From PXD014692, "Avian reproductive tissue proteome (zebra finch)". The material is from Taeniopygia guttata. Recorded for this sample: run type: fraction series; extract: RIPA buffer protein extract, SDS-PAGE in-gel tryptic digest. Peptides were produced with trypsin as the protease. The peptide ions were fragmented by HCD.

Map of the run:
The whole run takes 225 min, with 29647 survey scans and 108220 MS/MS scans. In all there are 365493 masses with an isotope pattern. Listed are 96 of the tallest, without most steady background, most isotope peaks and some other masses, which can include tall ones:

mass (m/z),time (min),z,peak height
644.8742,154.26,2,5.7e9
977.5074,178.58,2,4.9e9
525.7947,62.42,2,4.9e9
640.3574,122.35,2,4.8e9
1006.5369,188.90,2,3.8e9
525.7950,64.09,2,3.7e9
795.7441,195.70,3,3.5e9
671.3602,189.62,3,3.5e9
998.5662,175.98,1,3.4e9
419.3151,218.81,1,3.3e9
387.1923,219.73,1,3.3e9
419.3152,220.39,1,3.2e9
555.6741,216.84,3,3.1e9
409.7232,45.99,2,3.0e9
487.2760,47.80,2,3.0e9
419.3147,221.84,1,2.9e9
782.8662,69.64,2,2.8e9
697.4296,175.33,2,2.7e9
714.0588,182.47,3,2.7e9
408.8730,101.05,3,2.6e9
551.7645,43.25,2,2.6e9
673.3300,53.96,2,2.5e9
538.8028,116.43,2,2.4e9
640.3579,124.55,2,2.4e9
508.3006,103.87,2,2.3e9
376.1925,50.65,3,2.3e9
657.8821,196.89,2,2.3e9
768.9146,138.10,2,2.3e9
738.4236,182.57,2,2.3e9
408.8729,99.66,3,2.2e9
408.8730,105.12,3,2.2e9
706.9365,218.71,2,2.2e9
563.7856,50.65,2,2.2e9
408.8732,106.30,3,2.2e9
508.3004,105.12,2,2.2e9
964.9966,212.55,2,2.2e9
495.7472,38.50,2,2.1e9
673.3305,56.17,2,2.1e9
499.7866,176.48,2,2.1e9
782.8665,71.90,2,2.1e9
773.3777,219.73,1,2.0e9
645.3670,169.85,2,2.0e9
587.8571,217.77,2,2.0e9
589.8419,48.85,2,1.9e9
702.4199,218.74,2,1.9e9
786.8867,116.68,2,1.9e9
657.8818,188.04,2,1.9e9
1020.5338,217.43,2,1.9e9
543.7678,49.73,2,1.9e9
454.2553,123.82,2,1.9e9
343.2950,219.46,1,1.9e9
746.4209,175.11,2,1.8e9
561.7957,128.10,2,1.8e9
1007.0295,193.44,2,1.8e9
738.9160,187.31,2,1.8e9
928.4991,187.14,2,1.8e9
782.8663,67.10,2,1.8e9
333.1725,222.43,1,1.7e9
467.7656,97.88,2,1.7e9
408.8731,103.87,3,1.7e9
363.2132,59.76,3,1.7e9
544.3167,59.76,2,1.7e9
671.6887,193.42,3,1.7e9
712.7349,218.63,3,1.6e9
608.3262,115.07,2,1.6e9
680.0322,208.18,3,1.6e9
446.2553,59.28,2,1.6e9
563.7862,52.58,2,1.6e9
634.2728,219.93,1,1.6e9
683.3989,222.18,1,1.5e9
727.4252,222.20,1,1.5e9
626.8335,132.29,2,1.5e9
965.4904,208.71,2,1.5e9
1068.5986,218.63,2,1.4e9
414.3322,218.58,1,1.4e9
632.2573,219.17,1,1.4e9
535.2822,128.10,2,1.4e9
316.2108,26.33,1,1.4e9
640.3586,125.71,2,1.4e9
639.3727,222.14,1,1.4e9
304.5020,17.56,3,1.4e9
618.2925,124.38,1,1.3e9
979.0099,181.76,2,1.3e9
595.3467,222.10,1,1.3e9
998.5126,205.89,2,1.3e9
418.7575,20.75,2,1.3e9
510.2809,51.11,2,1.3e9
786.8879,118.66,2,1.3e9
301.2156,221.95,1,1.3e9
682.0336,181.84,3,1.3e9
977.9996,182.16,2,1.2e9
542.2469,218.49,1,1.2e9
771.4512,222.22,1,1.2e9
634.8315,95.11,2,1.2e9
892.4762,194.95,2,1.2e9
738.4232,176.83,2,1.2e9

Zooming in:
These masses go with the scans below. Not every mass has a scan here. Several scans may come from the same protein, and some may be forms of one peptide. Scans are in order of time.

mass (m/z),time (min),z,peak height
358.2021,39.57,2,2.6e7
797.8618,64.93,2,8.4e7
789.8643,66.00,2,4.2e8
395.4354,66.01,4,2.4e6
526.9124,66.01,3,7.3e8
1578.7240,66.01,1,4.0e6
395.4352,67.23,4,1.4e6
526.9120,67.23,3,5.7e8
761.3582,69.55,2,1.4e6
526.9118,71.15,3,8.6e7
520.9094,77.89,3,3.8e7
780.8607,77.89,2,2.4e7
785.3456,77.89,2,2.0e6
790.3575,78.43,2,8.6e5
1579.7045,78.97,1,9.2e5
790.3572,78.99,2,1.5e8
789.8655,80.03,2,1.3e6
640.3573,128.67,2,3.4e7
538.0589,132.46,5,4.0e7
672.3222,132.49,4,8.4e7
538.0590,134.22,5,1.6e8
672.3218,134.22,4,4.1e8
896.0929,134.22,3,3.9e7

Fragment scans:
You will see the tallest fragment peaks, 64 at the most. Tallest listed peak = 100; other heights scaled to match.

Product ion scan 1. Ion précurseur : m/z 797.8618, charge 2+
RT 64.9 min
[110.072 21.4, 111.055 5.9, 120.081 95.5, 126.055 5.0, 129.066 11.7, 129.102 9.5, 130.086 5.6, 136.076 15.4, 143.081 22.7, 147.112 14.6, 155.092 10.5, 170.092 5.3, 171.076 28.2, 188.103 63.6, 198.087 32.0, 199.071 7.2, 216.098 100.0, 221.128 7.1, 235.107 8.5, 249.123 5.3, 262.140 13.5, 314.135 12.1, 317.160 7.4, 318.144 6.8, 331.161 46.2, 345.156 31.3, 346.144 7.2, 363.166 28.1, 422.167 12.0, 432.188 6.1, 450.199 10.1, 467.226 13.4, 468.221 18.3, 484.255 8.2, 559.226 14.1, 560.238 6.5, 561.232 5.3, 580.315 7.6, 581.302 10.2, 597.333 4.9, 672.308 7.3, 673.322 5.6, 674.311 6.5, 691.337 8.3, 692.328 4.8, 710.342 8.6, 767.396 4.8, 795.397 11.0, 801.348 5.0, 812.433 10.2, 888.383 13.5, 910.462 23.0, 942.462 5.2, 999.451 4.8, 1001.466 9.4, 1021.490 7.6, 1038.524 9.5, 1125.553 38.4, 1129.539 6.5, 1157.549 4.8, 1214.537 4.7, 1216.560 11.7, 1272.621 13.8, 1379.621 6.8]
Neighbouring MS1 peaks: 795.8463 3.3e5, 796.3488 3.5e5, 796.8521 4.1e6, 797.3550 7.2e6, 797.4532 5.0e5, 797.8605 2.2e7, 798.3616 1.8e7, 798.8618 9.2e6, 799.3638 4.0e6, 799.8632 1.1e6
Rank 1: unknown

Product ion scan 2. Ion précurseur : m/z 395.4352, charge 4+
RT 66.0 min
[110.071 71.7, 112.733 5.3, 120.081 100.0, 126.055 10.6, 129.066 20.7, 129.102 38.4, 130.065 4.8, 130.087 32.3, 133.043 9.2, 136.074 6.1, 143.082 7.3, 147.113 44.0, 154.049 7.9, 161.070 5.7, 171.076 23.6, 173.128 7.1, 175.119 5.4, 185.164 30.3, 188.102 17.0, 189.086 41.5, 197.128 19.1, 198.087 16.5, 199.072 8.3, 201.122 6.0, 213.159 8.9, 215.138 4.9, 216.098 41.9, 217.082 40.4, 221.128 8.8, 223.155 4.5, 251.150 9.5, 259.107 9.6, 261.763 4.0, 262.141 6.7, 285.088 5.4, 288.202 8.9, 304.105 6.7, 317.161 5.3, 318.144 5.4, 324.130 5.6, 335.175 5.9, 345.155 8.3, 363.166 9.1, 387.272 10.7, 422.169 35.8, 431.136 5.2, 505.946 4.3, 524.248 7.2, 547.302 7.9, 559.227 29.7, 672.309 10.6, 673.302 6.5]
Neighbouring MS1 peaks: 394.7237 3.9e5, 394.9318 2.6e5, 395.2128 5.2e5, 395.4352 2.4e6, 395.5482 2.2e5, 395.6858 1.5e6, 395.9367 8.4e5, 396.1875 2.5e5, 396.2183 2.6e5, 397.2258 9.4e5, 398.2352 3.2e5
Rank 1: NTFSQLSELHC[Carbamidomethyl]DK
Reliability: 0.99
Other contenders: none
Fragment assignments: 120.081: Imm-F | 110.071: Imm-H | 147.113: y1 | 216.098: b2 | 189.086: int SE-CO | 217.082: int SE | 129.102: y1-H2O | 422.169: y3 | 130.087: y1-NH3 | 559.227: y4 | 188.102: a2 | 198.087: b2-H2O | 672.309: y5 | 251.150: int LH | 133.043: Imm-C(cam) | 363.166: b3 | 199.072: b2-NH3 | 345.155: b3-H2O | 173.128: int LS-CO | 262.141: y2 | 673.302: y11-H2O^2 | 201.122: int LS | 335.175: a3 | 223.155: int LH-CO

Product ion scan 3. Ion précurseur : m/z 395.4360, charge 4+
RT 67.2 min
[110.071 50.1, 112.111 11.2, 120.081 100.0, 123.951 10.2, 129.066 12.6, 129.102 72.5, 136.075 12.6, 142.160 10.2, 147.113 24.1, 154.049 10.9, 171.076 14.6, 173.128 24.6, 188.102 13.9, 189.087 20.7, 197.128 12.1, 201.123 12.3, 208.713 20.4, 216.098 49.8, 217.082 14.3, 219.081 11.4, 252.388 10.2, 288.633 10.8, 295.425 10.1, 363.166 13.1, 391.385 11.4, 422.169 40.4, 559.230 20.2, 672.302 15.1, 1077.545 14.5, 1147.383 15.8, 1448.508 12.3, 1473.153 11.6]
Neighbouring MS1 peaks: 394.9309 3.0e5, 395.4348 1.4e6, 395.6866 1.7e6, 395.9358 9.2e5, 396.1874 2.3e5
The same precursor as scan 2. Recurring here: scan 2's b2, b3, y1, y3 and y4.
Rank 1: NTFSQLSELHC[Carbamidomethyl]DK
Reliability: 0.99
Other contenders: none
Fragment assignments: 120.081: Imm-F | 129.102: y1-H2O | 110.071: Imm-H | 216.098: b2 | 422.169: y3 | 173.128: int LS-CO | 147.113: y1 | 189.087: int SE-CO | 559.230: y4 | 217.082: int SE | 188.102: a2 | 363.166: b3 | 201.123: int LS

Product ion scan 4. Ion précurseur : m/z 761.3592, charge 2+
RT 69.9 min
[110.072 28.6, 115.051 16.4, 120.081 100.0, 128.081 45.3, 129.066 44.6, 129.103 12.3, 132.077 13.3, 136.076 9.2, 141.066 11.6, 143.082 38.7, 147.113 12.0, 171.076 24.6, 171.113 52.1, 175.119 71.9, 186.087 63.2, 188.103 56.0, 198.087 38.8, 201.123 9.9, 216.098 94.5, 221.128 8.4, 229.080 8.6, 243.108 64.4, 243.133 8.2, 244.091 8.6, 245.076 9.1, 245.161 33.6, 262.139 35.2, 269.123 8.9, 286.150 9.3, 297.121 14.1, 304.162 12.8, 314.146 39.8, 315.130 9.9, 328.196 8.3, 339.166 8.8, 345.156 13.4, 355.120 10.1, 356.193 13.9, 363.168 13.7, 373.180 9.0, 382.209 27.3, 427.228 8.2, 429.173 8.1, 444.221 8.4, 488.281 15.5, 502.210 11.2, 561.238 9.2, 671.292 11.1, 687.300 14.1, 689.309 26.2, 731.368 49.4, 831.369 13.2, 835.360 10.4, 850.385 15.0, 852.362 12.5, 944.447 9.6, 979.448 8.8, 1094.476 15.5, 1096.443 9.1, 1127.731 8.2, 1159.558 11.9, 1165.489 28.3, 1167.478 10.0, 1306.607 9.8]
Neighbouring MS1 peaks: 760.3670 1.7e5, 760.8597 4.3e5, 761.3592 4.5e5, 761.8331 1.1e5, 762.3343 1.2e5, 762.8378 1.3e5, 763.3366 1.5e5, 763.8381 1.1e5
Compared with scan 2, the neutral mass is about 57.01 Da lighter. Recurring here: that scan's b2, b3, y1 and y2. Shifted by that mass: that scan's y4 to 502.210.
Rank 1: NTFSQLSELHCDK
Reliability: 0.99
Other contenders: none
Fragment assignments: 120.081: Imm-F | 216.098: b2 | 188.103: a2 | 198.087: b2-H2O | 262.139: y2 | 110.072: Imm-H | 363.168: b3 | 345.156: b3-H2O | 831.369: y7 | 129.103: y1-H2O | 147.113: y1 | 1159.558: y10 | 502.210: y4 | 1306.607: y11 | 944.447: y8 | 561.238: b5-NH3

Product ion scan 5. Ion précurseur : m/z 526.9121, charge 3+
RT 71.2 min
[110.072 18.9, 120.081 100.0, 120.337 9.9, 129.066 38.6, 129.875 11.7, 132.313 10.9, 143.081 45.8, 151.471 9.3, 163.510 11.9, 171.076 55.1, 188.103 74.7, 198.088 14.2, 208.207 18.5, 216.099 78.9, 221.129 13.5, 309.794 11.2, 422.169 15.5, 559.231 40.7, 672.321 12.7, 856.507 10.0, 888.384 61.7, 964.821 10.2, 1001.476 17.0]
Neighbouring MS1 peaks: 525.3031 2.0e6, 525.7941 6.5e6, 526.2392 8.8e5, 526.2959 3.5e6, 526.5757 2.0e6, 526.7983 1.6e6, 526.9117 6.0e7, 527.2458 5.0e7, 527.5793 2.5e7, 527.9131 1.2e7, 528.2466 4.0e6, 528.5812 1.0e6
Same neutral mass as scan 3, in a different charge state, but 4 min later. Shared peaks include scan 3's b2, y3 and y4.
Rank 1: NTFSQLSELHC[Carbamidomethyl]DK
Reliability: 0.99
Other contenders: none
Fragment assignments: 120.081: Imm-F | 216.099: b2 | 188.103: a2 | 888.384: y7 | 559.231: y4 | 110.072: Imm-H | 1001.476: y8 | 422.169: y3 | 198.088: b2-H2O | 672.321: y5

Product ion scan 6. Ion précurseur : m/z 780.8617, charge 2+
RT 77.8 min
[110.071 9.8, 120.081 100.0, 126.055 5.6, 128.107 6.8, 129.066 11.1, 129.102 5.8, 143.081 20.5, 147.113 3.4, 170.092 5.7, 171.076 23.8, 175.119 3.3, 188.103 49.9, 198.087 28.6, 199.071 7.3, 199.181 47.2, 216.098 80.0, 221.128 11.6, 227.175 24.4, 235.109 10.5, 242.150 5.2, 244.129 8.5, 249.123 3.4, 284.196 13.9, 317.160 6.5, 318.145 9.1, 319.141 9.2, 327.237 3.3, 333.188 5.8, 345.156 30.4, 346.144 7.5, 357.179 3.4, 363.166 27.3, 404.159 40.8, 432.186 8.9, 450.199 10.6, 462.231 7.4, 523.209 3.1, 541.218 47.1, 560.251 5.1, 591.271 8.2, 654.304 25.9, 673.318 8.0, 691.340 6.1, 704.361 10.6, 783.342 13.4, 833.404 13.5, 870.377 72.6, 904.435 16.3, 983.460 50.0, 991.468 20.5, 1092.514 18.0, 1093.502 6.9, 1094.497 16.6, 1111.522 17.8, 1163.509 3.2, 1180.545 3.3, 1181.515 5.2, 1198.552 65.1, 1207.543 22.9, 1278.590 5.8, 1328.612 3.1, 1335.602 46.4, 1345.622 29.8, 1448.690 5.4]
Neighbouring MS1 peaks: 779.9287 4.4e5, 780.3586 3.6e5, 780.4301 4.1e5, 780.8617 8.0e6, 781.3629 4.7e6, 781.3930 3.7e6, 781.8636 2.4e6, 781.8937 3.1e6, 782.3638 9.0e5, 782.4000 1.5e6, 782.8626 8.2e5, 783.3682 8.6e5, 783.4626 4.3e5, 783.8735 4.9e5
Against scan 2, this peptide measures about 18.00 Da lighter. Shared peaks include that scan's b2, b3 and y1. Shifted by that mass: that scan's y3 to 404.159, y4 to 541.218, y5 to 654.304.
Rank 1: NTFSQLSELHC[Carbamidomethyl]D[Dehydrated]K
Reliability: 0.90
Other contenders: none
Fragment assignments: 120.081: Imm-F | 216.098: b2 | 870.377: y7 | 1198.552: y10 | 983.460: y8 | 188.103: a2 | 541.218: y4 | 404.159: y3 | 345.156: b3-H2O | 1345.622: y11 | 198.087: b2-H2O | 363.166: b3 | 654.304: y5 | 1111.522: y9 | 1094.497: y9-NH3 | 783.342: y6 | 221.128: int TF-CO | 450.199: b4 | 235.109: int FS | 110.071: Imm-H | 432.186: b4-H2O | 244.129: y2 | 591.271: y10-NH3^2 | 673.318: y11^2 | 346.144: b3-NH3 | 199.071: b2-NH3 | 1093.502: y9-H2O | 691.340: b6 | 129.102: y1-H2O | 1181.515: y10-NH3 | 242.150: int QL | 560.251: b5-H2O | 147.113: y1 | 249.123: int TF | 1180.545: y10-H2O | 523.209: y4-H2O

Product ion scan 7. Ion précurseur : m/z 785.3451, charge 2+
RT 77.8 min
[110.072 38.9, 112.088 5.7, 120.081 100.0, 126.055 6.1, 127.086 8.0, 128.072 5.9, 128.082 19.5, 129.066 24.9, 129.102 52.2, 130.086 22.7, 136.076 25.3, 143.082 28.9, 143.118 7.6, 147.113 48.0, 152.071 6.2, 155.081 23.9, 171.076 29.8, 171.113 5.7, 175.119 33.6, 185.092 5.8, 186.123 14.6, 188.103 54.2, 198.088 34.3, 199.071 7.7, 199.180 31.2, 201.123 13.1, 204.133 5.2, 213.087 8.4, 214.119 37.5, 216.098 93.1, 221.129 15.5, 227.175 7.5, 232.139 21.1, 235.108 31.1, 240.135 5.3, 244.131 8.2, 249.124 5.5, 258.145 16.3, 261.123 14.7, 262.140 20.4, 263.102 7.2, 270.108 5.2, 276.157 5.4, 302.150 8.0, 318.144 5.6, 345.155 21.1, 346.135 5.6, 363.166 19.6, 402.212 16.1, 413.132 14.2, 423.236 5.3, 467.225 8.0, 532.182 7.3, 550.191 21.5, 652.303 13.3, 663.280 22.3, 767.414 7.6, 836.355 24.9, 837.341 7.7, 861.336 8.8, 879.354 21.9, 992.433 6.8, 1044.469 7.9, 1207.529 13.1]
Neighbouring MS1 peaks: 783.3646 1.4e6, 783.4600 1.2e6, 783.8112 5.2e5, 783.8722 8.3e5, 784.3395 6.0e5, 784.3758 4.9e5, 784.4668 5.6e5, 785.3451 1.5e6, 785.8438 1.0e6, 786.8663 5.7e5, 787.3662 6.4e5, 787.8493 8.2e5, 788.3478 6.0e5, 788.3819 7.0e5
Against scan 2, this peptide measures about 9.04 Da lighter. Shared peaks include scan 2's b2, b3, y1 and y2. Shifted by that mass: that scan's y3 to 413.132, y4 to 550.191, y5 to 663.280.
Rank 1: NTFSQLSELHC[Trioxidation]DK
Reliability: 0.90
Other contenders: none
Fragment assignments: 120.081: Imm-F | 216.098: b2 | 188.103: a2 | 129.102: y1-H2O | 147.113: y1 | 110.072: Imm-H | 198.088: b2-H2O | 235.108: int FS | 130.086: y1-NH3 | 663.280: y5 | 879.354: y7 | 550.191: y4 | 345.155: b3-H2O | 262.140: y2 | 363.166: b3 | 221.129: int TF-CO | 413.132: y3 | 1207.529: y10 | 201.123: int LS | 861.336: y7-H2O | 244.131: y2-H2O | 467.225: int SELH | 199.071: b2-NH3 | 532.182: y4-H2O | 992.433: y8 | 346.135: b3-NH3 | 249.124: int TF

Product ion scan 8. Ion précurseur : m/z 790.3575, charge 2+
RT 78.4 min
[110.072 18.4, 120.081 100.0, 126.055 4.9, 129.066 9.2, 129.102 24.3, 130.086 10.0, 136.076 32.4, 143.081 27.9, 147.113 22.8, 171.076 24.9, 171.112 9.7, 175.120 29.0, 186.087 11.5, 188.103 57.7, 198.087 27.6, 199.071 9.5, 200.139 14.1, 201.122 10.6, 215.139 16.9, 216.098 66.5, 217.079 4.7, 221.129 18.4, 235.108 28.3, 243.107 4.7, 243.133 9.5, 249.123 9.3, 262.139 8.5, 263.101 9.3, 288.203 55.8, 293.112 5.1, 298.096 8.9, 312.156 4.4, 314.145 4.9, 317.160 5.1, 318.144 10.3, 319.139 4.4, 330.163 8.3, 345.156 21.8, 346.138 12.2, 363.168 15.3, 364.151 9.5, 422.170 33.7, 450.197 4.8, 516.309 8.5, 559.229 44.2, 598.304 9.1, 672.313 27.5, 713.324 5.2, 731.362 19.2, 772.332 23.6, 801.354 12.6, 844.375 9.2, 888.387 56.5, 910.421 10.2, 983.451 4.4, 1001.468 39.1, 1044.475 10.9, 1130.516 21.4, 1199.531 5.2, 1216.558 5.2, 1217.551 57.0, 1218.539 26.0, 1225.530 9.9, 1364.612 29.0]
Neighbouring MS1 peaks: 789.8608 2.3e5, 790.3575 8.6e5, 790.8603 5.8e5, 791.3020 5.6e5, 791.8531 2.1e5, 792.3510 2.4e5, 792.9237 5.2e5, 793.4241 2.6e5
Against scan 3, the neutral mass is about 0.99 Da heavier. Recurring here: scan 3's b2, b3, y1, y3 and y4.
Rank 1: NTFSQ[Deamidated]LSELHC[Carbamidomethyl]DK
Reliability: 0.99
Other contenders: none
Fragment assignments: 120.081: Imm-F | 216.098: b2 | 188.103: a2 | 1217.551: y10 | 888.387: y7 | 559.229: y4 | 1001.468: y8 | 422.170: y3 | 1364.612: y11 | 235.108: int FS | 198.087: b2-H2O | 672.313: y5 | 129.102: y1-H2O | 147.113: y1 | 345.156: b3-H2O | 1130.516: y9 | 110.072: Imm-H | 221.129: int TF-CO | 215.139: int Q[Deamidated]L-CO | 363.168: b3 | 801.354: y6 | 346.138: b3-NH3 | 201.122: int LS | 130.086: y1-NH3 | 199.071: b2-NH3 | 243.133: int Q[Deamidated]L | 364.151: int FSQ[Deamidated] | 249.123: int TF | 298.096: int HC[Carbamidomethyl] | 262.139: y2 | 330.163: int SQ[Deamidated]L | 1199.531: y10-H2O | 450.197: b4 | 983.451: y8-H2O | 312.156: int SQ[Deamidated]L-H2O

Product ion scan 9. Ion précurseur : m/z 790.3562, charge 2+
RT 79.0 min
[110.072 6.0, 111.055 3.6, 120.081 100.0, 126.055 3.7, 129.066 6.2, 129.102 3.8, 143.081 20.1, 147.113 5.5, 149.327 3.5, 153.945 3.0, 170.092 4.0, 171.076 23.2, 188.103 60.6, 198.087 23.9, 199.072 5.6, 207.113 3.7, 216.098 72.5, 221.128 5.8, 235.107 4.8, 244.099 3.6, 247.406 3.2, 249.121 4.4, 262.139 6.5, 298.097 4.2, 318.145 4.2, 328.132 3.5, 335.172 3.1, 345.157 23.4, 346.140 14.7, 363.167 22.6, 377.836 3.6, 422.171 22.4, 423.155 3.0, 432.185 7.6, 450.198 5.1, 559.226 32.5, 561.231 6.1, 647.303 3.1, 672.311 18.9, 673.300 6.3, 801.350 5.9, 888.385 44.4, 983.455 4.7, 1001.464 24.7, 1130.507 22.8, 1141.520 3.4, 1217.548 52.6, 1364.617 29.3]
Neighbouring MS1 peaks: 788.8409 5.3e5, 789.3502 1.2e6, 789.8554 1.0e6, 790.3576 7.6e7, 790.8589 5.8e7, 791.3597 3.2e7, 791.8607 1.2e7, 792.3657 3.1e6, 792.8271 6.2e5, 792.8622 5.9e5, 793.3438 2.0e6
Same precursor as scan 8. The peaks in common include scan 8's y4, y5, y6, y7, y8, y9, y10 and y11.
Rank 1: NTFSQ[Deamidated]LSELHC[Carbamidomethyl]DK
Reliability: 0.99
Other contenders: none
Fragment assignments: 120.081: Imm-F | 216.098: b2 | 188.103: a2 | 1217.548: y10 | 888.385: y7 | 559.226: y4 | 1364.617: y11 | 1001.464: y8 | 198.087: b2-H2O | 345.157: b3-H2O | 1130.507: y9 | 363.167: b3 | 422.171: y3 | 672.311: y5 | 346.140: b3-NH3 | 432.185: b4-H2O | 262.139: y2 | 561.231: b5-H2O | 110.072: Imm-H | 801.350: y6 | 221.128: int TF-CO | 199.072: b2-NH3 | 147.113: y1 | 450.198: b4 | 235.107: int FS | 983.455: y8-H2O | 249.121: int TF | 298.097: int HC[Carbamidomethyl] | 129.102: y1-H2O | 207.113: int FS-CO | 1141.520: b10-NH3 | 335.172: a3

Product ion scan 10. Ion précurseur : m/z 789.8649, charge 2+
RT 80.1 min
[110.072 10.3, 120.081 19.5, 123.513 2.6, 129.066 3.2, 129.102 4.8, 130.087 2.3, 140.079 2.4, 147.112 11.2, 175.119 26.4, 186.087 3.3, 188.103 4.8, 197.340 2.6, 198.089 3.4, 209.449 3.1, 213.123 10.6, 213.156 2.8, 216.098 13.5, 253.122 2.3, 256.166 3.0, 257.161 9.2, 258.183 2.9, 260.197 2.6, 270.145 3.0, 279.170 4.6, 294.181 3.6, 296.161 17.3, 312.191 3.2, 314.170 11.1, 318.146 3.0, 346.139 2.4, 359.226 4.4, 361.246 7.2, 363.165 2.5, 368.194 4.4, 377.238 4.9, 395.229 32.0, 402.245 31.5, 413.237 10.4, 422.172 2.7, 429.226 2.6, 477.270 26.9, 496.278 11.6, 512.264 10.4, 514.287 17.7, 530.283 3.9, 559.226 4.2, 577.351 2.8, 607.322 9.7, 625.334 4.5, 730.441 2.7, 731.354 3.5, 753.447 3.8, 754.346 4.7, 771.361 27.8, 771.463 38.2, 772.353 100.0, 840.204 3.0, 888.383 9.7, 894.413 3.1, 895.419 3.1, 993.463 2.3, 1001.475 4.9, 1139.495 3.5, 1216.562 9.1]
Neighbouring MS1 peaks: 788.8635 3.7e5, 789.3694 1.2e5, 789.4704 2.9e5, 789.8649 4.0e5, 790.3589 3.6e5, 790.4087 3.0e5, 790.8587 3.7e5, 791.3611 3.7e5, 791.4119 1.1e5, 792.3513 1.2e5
Same neutral mass as scan 3, at another charge, but 13 min later. Recurring here: scan 3's b2, b3, y1, y3 and y4.
Rank 1: NTFSQLSELHC[Carbamidomethyl]DK
Reliability: 0.99
Other contenders: none
Fragment assignments: 120.081: Imm-F | 216.098: b2 | 147.112: y1 | 110.072: Imm-H | 888.383: y7 | 1216.562: y10 | 1001.475: y8 | 129.102: y1-H2O | 188.103: a2 | 559.226: y4 | 198.089: b2-H2O | 422.172: y3 | 363.165: b3 | 346.139: b3-NH3 | 130.087: y1-NH3

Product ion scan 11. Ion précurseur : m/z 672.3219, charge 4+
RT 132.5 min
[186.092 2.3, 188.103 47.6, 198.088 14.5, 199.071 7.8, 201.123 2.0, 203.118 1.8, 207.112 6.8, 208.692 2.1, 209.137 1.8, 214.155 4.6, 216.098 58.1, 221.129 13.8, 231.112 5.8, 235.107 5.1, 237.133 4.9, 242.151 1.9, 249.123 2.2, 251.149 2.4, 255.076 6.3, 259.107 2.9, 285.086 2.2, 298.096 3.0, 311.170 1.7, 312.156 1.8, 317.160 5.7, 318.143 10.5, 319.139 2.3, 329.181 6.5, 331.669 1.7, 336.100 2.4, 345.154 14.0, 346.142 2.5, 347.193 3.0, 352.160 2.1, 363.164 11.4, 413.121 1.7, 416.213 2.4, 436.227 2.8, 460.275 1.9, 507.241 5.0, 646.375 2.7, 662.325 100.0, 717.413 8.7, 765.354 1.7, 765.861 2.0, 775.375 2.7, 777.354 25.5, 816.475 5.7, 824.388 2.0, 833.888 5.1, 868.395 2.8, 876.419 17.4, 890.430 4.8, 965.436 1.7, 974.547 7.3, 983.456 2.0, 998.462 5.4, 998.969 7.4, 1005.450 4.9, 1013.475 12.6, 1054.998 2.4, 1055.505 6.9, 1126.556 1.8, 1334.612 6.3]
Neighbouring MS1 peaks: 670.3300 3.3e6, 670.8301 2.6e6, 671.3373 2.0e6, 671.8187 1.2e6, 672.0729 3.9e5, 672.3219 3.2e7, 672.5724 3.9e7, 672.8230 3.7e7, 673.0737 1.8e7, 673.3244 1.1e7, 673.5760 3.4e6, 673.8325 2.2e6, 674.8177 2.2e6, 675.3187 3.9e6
Rank 1: NTFSQLSELHC[Carbamidomethyl]DKLHVDPENFR
Reliability: 0.99
Other contenders: none
Fragment assignments: 662.325: y5 | 216.098: b2 | 188.103: a2 | 777.354: y6 | 876.419: y7 | 198.088: b2-H2O | 345.154: b3-H2O | 221.129: int TF-CO | 1013.475: y8 | 363.164: b3 | 199.071: b2-NH3 | 998.969: y16^2+i | 207.112: int FS-CO | 329.181: int SQL | 231.112: int TF-H2O | 998.462: y16^2 | 833.888: y13^2 | 235.107: int FS | 507.241: y8^2 | 237.133: int HV | 890.430: y14^2 | 214.155: int QL-CO | 298.096: int HC[Carbamidomethyl] | 436.227: y3 | 775.375: y19^3 | 346.142: b3-NH3 | 251.149: int LH | 1054.998: y17^2 | 416.213: int SQLS | 249.123: int TF | 352.160: int HVD | 201.123: int LS | 824.388: y20^3 | 765.861: y12^2+i | 242.151: int QL | 1126.556: y9 | 312.156: int VDP | 209.137: int HV-CO | 311.170: int SQL-H2O | 765.354: y12^2 | 331.669: y5^2 | 413.121: int HC[Carbamidomethyl]D

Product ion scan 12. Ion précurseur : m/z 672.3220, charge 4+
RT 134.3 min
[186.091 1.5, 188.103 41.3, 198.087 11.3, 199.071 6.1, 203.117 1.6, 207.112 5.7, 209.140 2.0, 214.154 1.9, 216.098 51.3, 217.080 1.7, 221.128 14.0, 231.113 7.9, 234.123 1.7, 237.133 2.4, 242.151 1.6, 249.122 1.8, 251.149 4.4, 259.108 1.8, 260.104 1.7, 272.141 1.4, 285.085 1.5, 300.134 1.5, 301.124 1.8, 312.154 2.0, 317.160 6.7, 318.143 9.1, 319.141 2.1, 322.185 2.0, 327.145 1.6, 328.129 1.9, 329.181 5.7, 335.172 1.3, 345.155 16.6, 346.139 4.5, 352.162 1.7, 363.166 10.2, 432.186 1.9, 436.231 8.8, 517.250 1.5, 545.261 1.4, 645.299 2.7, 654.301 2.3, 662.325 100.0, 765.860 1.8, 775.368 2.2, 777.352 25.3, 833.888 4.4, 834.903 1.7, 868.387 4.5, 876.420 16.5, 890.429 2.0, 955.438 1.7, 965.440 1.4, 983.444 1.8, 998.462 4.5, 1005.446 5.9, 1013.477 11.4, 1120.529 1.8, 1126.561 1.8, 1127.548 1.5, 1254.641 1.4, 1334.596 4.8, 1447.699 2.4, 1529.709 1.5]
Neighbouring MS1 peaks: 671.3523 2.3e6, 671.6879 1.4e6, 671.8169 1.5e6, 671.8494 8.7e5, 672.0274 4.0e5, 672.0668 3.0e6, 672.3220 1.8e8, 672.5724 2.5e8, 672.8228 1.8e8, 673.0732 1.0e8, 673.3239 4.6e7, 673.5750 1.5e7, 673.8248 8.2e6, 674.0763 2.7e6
The same precursor as scan 11, but 2 min later. Recurring here: scan 11's y6, y7, y8, y9, y13^2, y14^2, y16^2 and y19^3.
Rank 1: NTFSQLSELHC[Carbamidomethyl]DKLHVDPENFR
Reliability: 0.99
Other contenders: none
Fragment assignments: 662.325: y5 | 216.098: b2 | 188.103: a2 | 777.352: y6 | 345.155: b3-H2O | 876.420: y7 | 221.128: int TF-CO | 1013.477: y8 | 198.087: b2-H2O | 363.166: b3 | 436.231: y3 | 231.113: int TF-H2O | 199.071: b2-NH3 | 329.181: int SQL | 998.462: y16^2 | 346.139: b3-NH3 | 833.888: y13^2 | 251.149: int LH | 645.299: y5-NH3 | 237.133: int HV | 775.368: y19^3 | 209.140: int HV-CO | 890.429: y14^2 | 312.154: int VDP | 322.185: y2 | 214.154: int QL-CO | 432.186: b4-H2O | 1126.561: y9 | 249.122: int TF | 217.080: int SE | 352.162: int HVD | 242.151: int QL | 1529.709: y12 | 1254.641: y10 | 335.172: a3

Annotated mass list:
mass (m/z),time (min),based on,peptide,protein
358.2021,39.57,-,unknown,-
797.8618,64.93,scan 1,unknown,-
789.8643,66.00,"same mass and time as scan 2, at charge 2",NTFSQLSELHC[Carbamidomethyl]DK,Hemoglobin subunit beta (B5G106) (or a close relative)
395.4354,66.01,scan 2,NTFSQLSELHC[Carbamidomethyl]DK,Hemoglobin subunit beta (B5G106) (or a close relative)
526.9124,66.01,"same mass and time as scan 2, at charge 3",NTFSQLSELHC[Carbamidomethyl]DK,Hemoglobin subunit beta (B5G106) (or a close relative)
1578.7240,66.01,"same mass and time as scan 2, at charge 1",NTFSQLSELHC[Carbamidomethyl]DK,Hemoglobin subunit beta (B5G106) (or a close relative)
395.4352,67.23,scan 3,NTFSQLSELHC[Carbamidomethyl]DK,Hemoglobin subunit beta (B5G106) (or a close relative)
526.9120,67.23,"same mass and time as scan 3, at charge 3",NTFSQLSELHC[Carbamidomethyl]DK,Hemoglobin subunit beta (B5G106) (or a close relative)
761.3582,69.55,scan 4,NTFSQLSELHCDK,Hemoglobin subunit beta (B5G106) (or a close relative)
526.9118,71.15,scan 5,NTFSQLSELHC[Carbamidomethyl]DK,Hemoglobin subunit beta (B5G106) (or a close relative)
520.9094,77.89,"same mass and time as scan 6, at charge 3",NTFSQLSELHC[Carbamidomethyl]D[Dehydrated]K,Hemoglobin subunit beta (B5G106) (or a close relative)
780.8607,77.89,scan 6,NTFSQLSELHC[Carbamidomethyl]D[Dehydrated]K,Hemoglobin subunit beta (B5G106) (or a close relative)
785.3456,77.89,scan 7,NTFSQLSELHC[Trioxidation]DK,Hemoglobin subunit beta (B5G106) (or a close relative)
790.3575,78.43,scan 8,NTFSQ[Deamidated]LSELHC[Carbamidomethyl]DK,Hemoglobin subunit beta (B5G106) (or a close relative)
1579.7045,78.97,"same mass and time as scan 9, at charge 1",NTFSQ[Deamidated]LSELHC[Carbamidomethyl]DK,Hemoglobin subunit beta (B5G106) (or a close relative)
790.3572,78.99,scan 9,NTFSQ[Deamidated]LSELHC[Carbamidomethyl]DK,Hemoglobin subunit beta (B5G106) (or a close relative)
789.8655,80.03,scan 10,NTFSQLSELHC[Carbamidomethyl]DK,Hemoglobin subunit beta (B5G106) (or a close relative)
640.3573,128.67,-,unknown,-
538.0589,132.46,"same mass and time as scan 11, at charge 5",NTFSQLSELHC[Carbamidomethyl]DKLHVDPENFR,Hemoglobin subunit beta (B5G106) (or a close relative)
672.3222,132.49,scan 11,NTFSQLSELHC[Carbamidomethyl]DKLHVDPENFR,Hemoglobin subunit beta (B5G106) (or a close relative)
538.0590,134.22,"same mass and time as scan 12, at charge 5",NTFSQLSELHC[Carbamidomethyl]DKLHVDPENFR,Hemoglobin subunit beta (B5G106) (or a close relative)
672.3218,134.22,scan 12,NTFSQLSELHC[Carbamidomethyl]DKLHVDPENFR,Hemoglobin subunit beta (B5G106) (or a close relative)
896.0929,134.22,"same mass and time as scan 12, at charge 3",NTFSQLSELHC[Carbamidomethyl]DKLHVDPENFR,Hemoglobin subunit beta (B5G106) (or a close relative)

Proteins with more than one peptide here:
- Scans 2, 3, 4, 5, 6, 7, 8, 9, 10, 11 and 12: 2 peptides of Hemoglobin subunit beta (B5G106). These scans cover residues 84-105 of its 147 residues.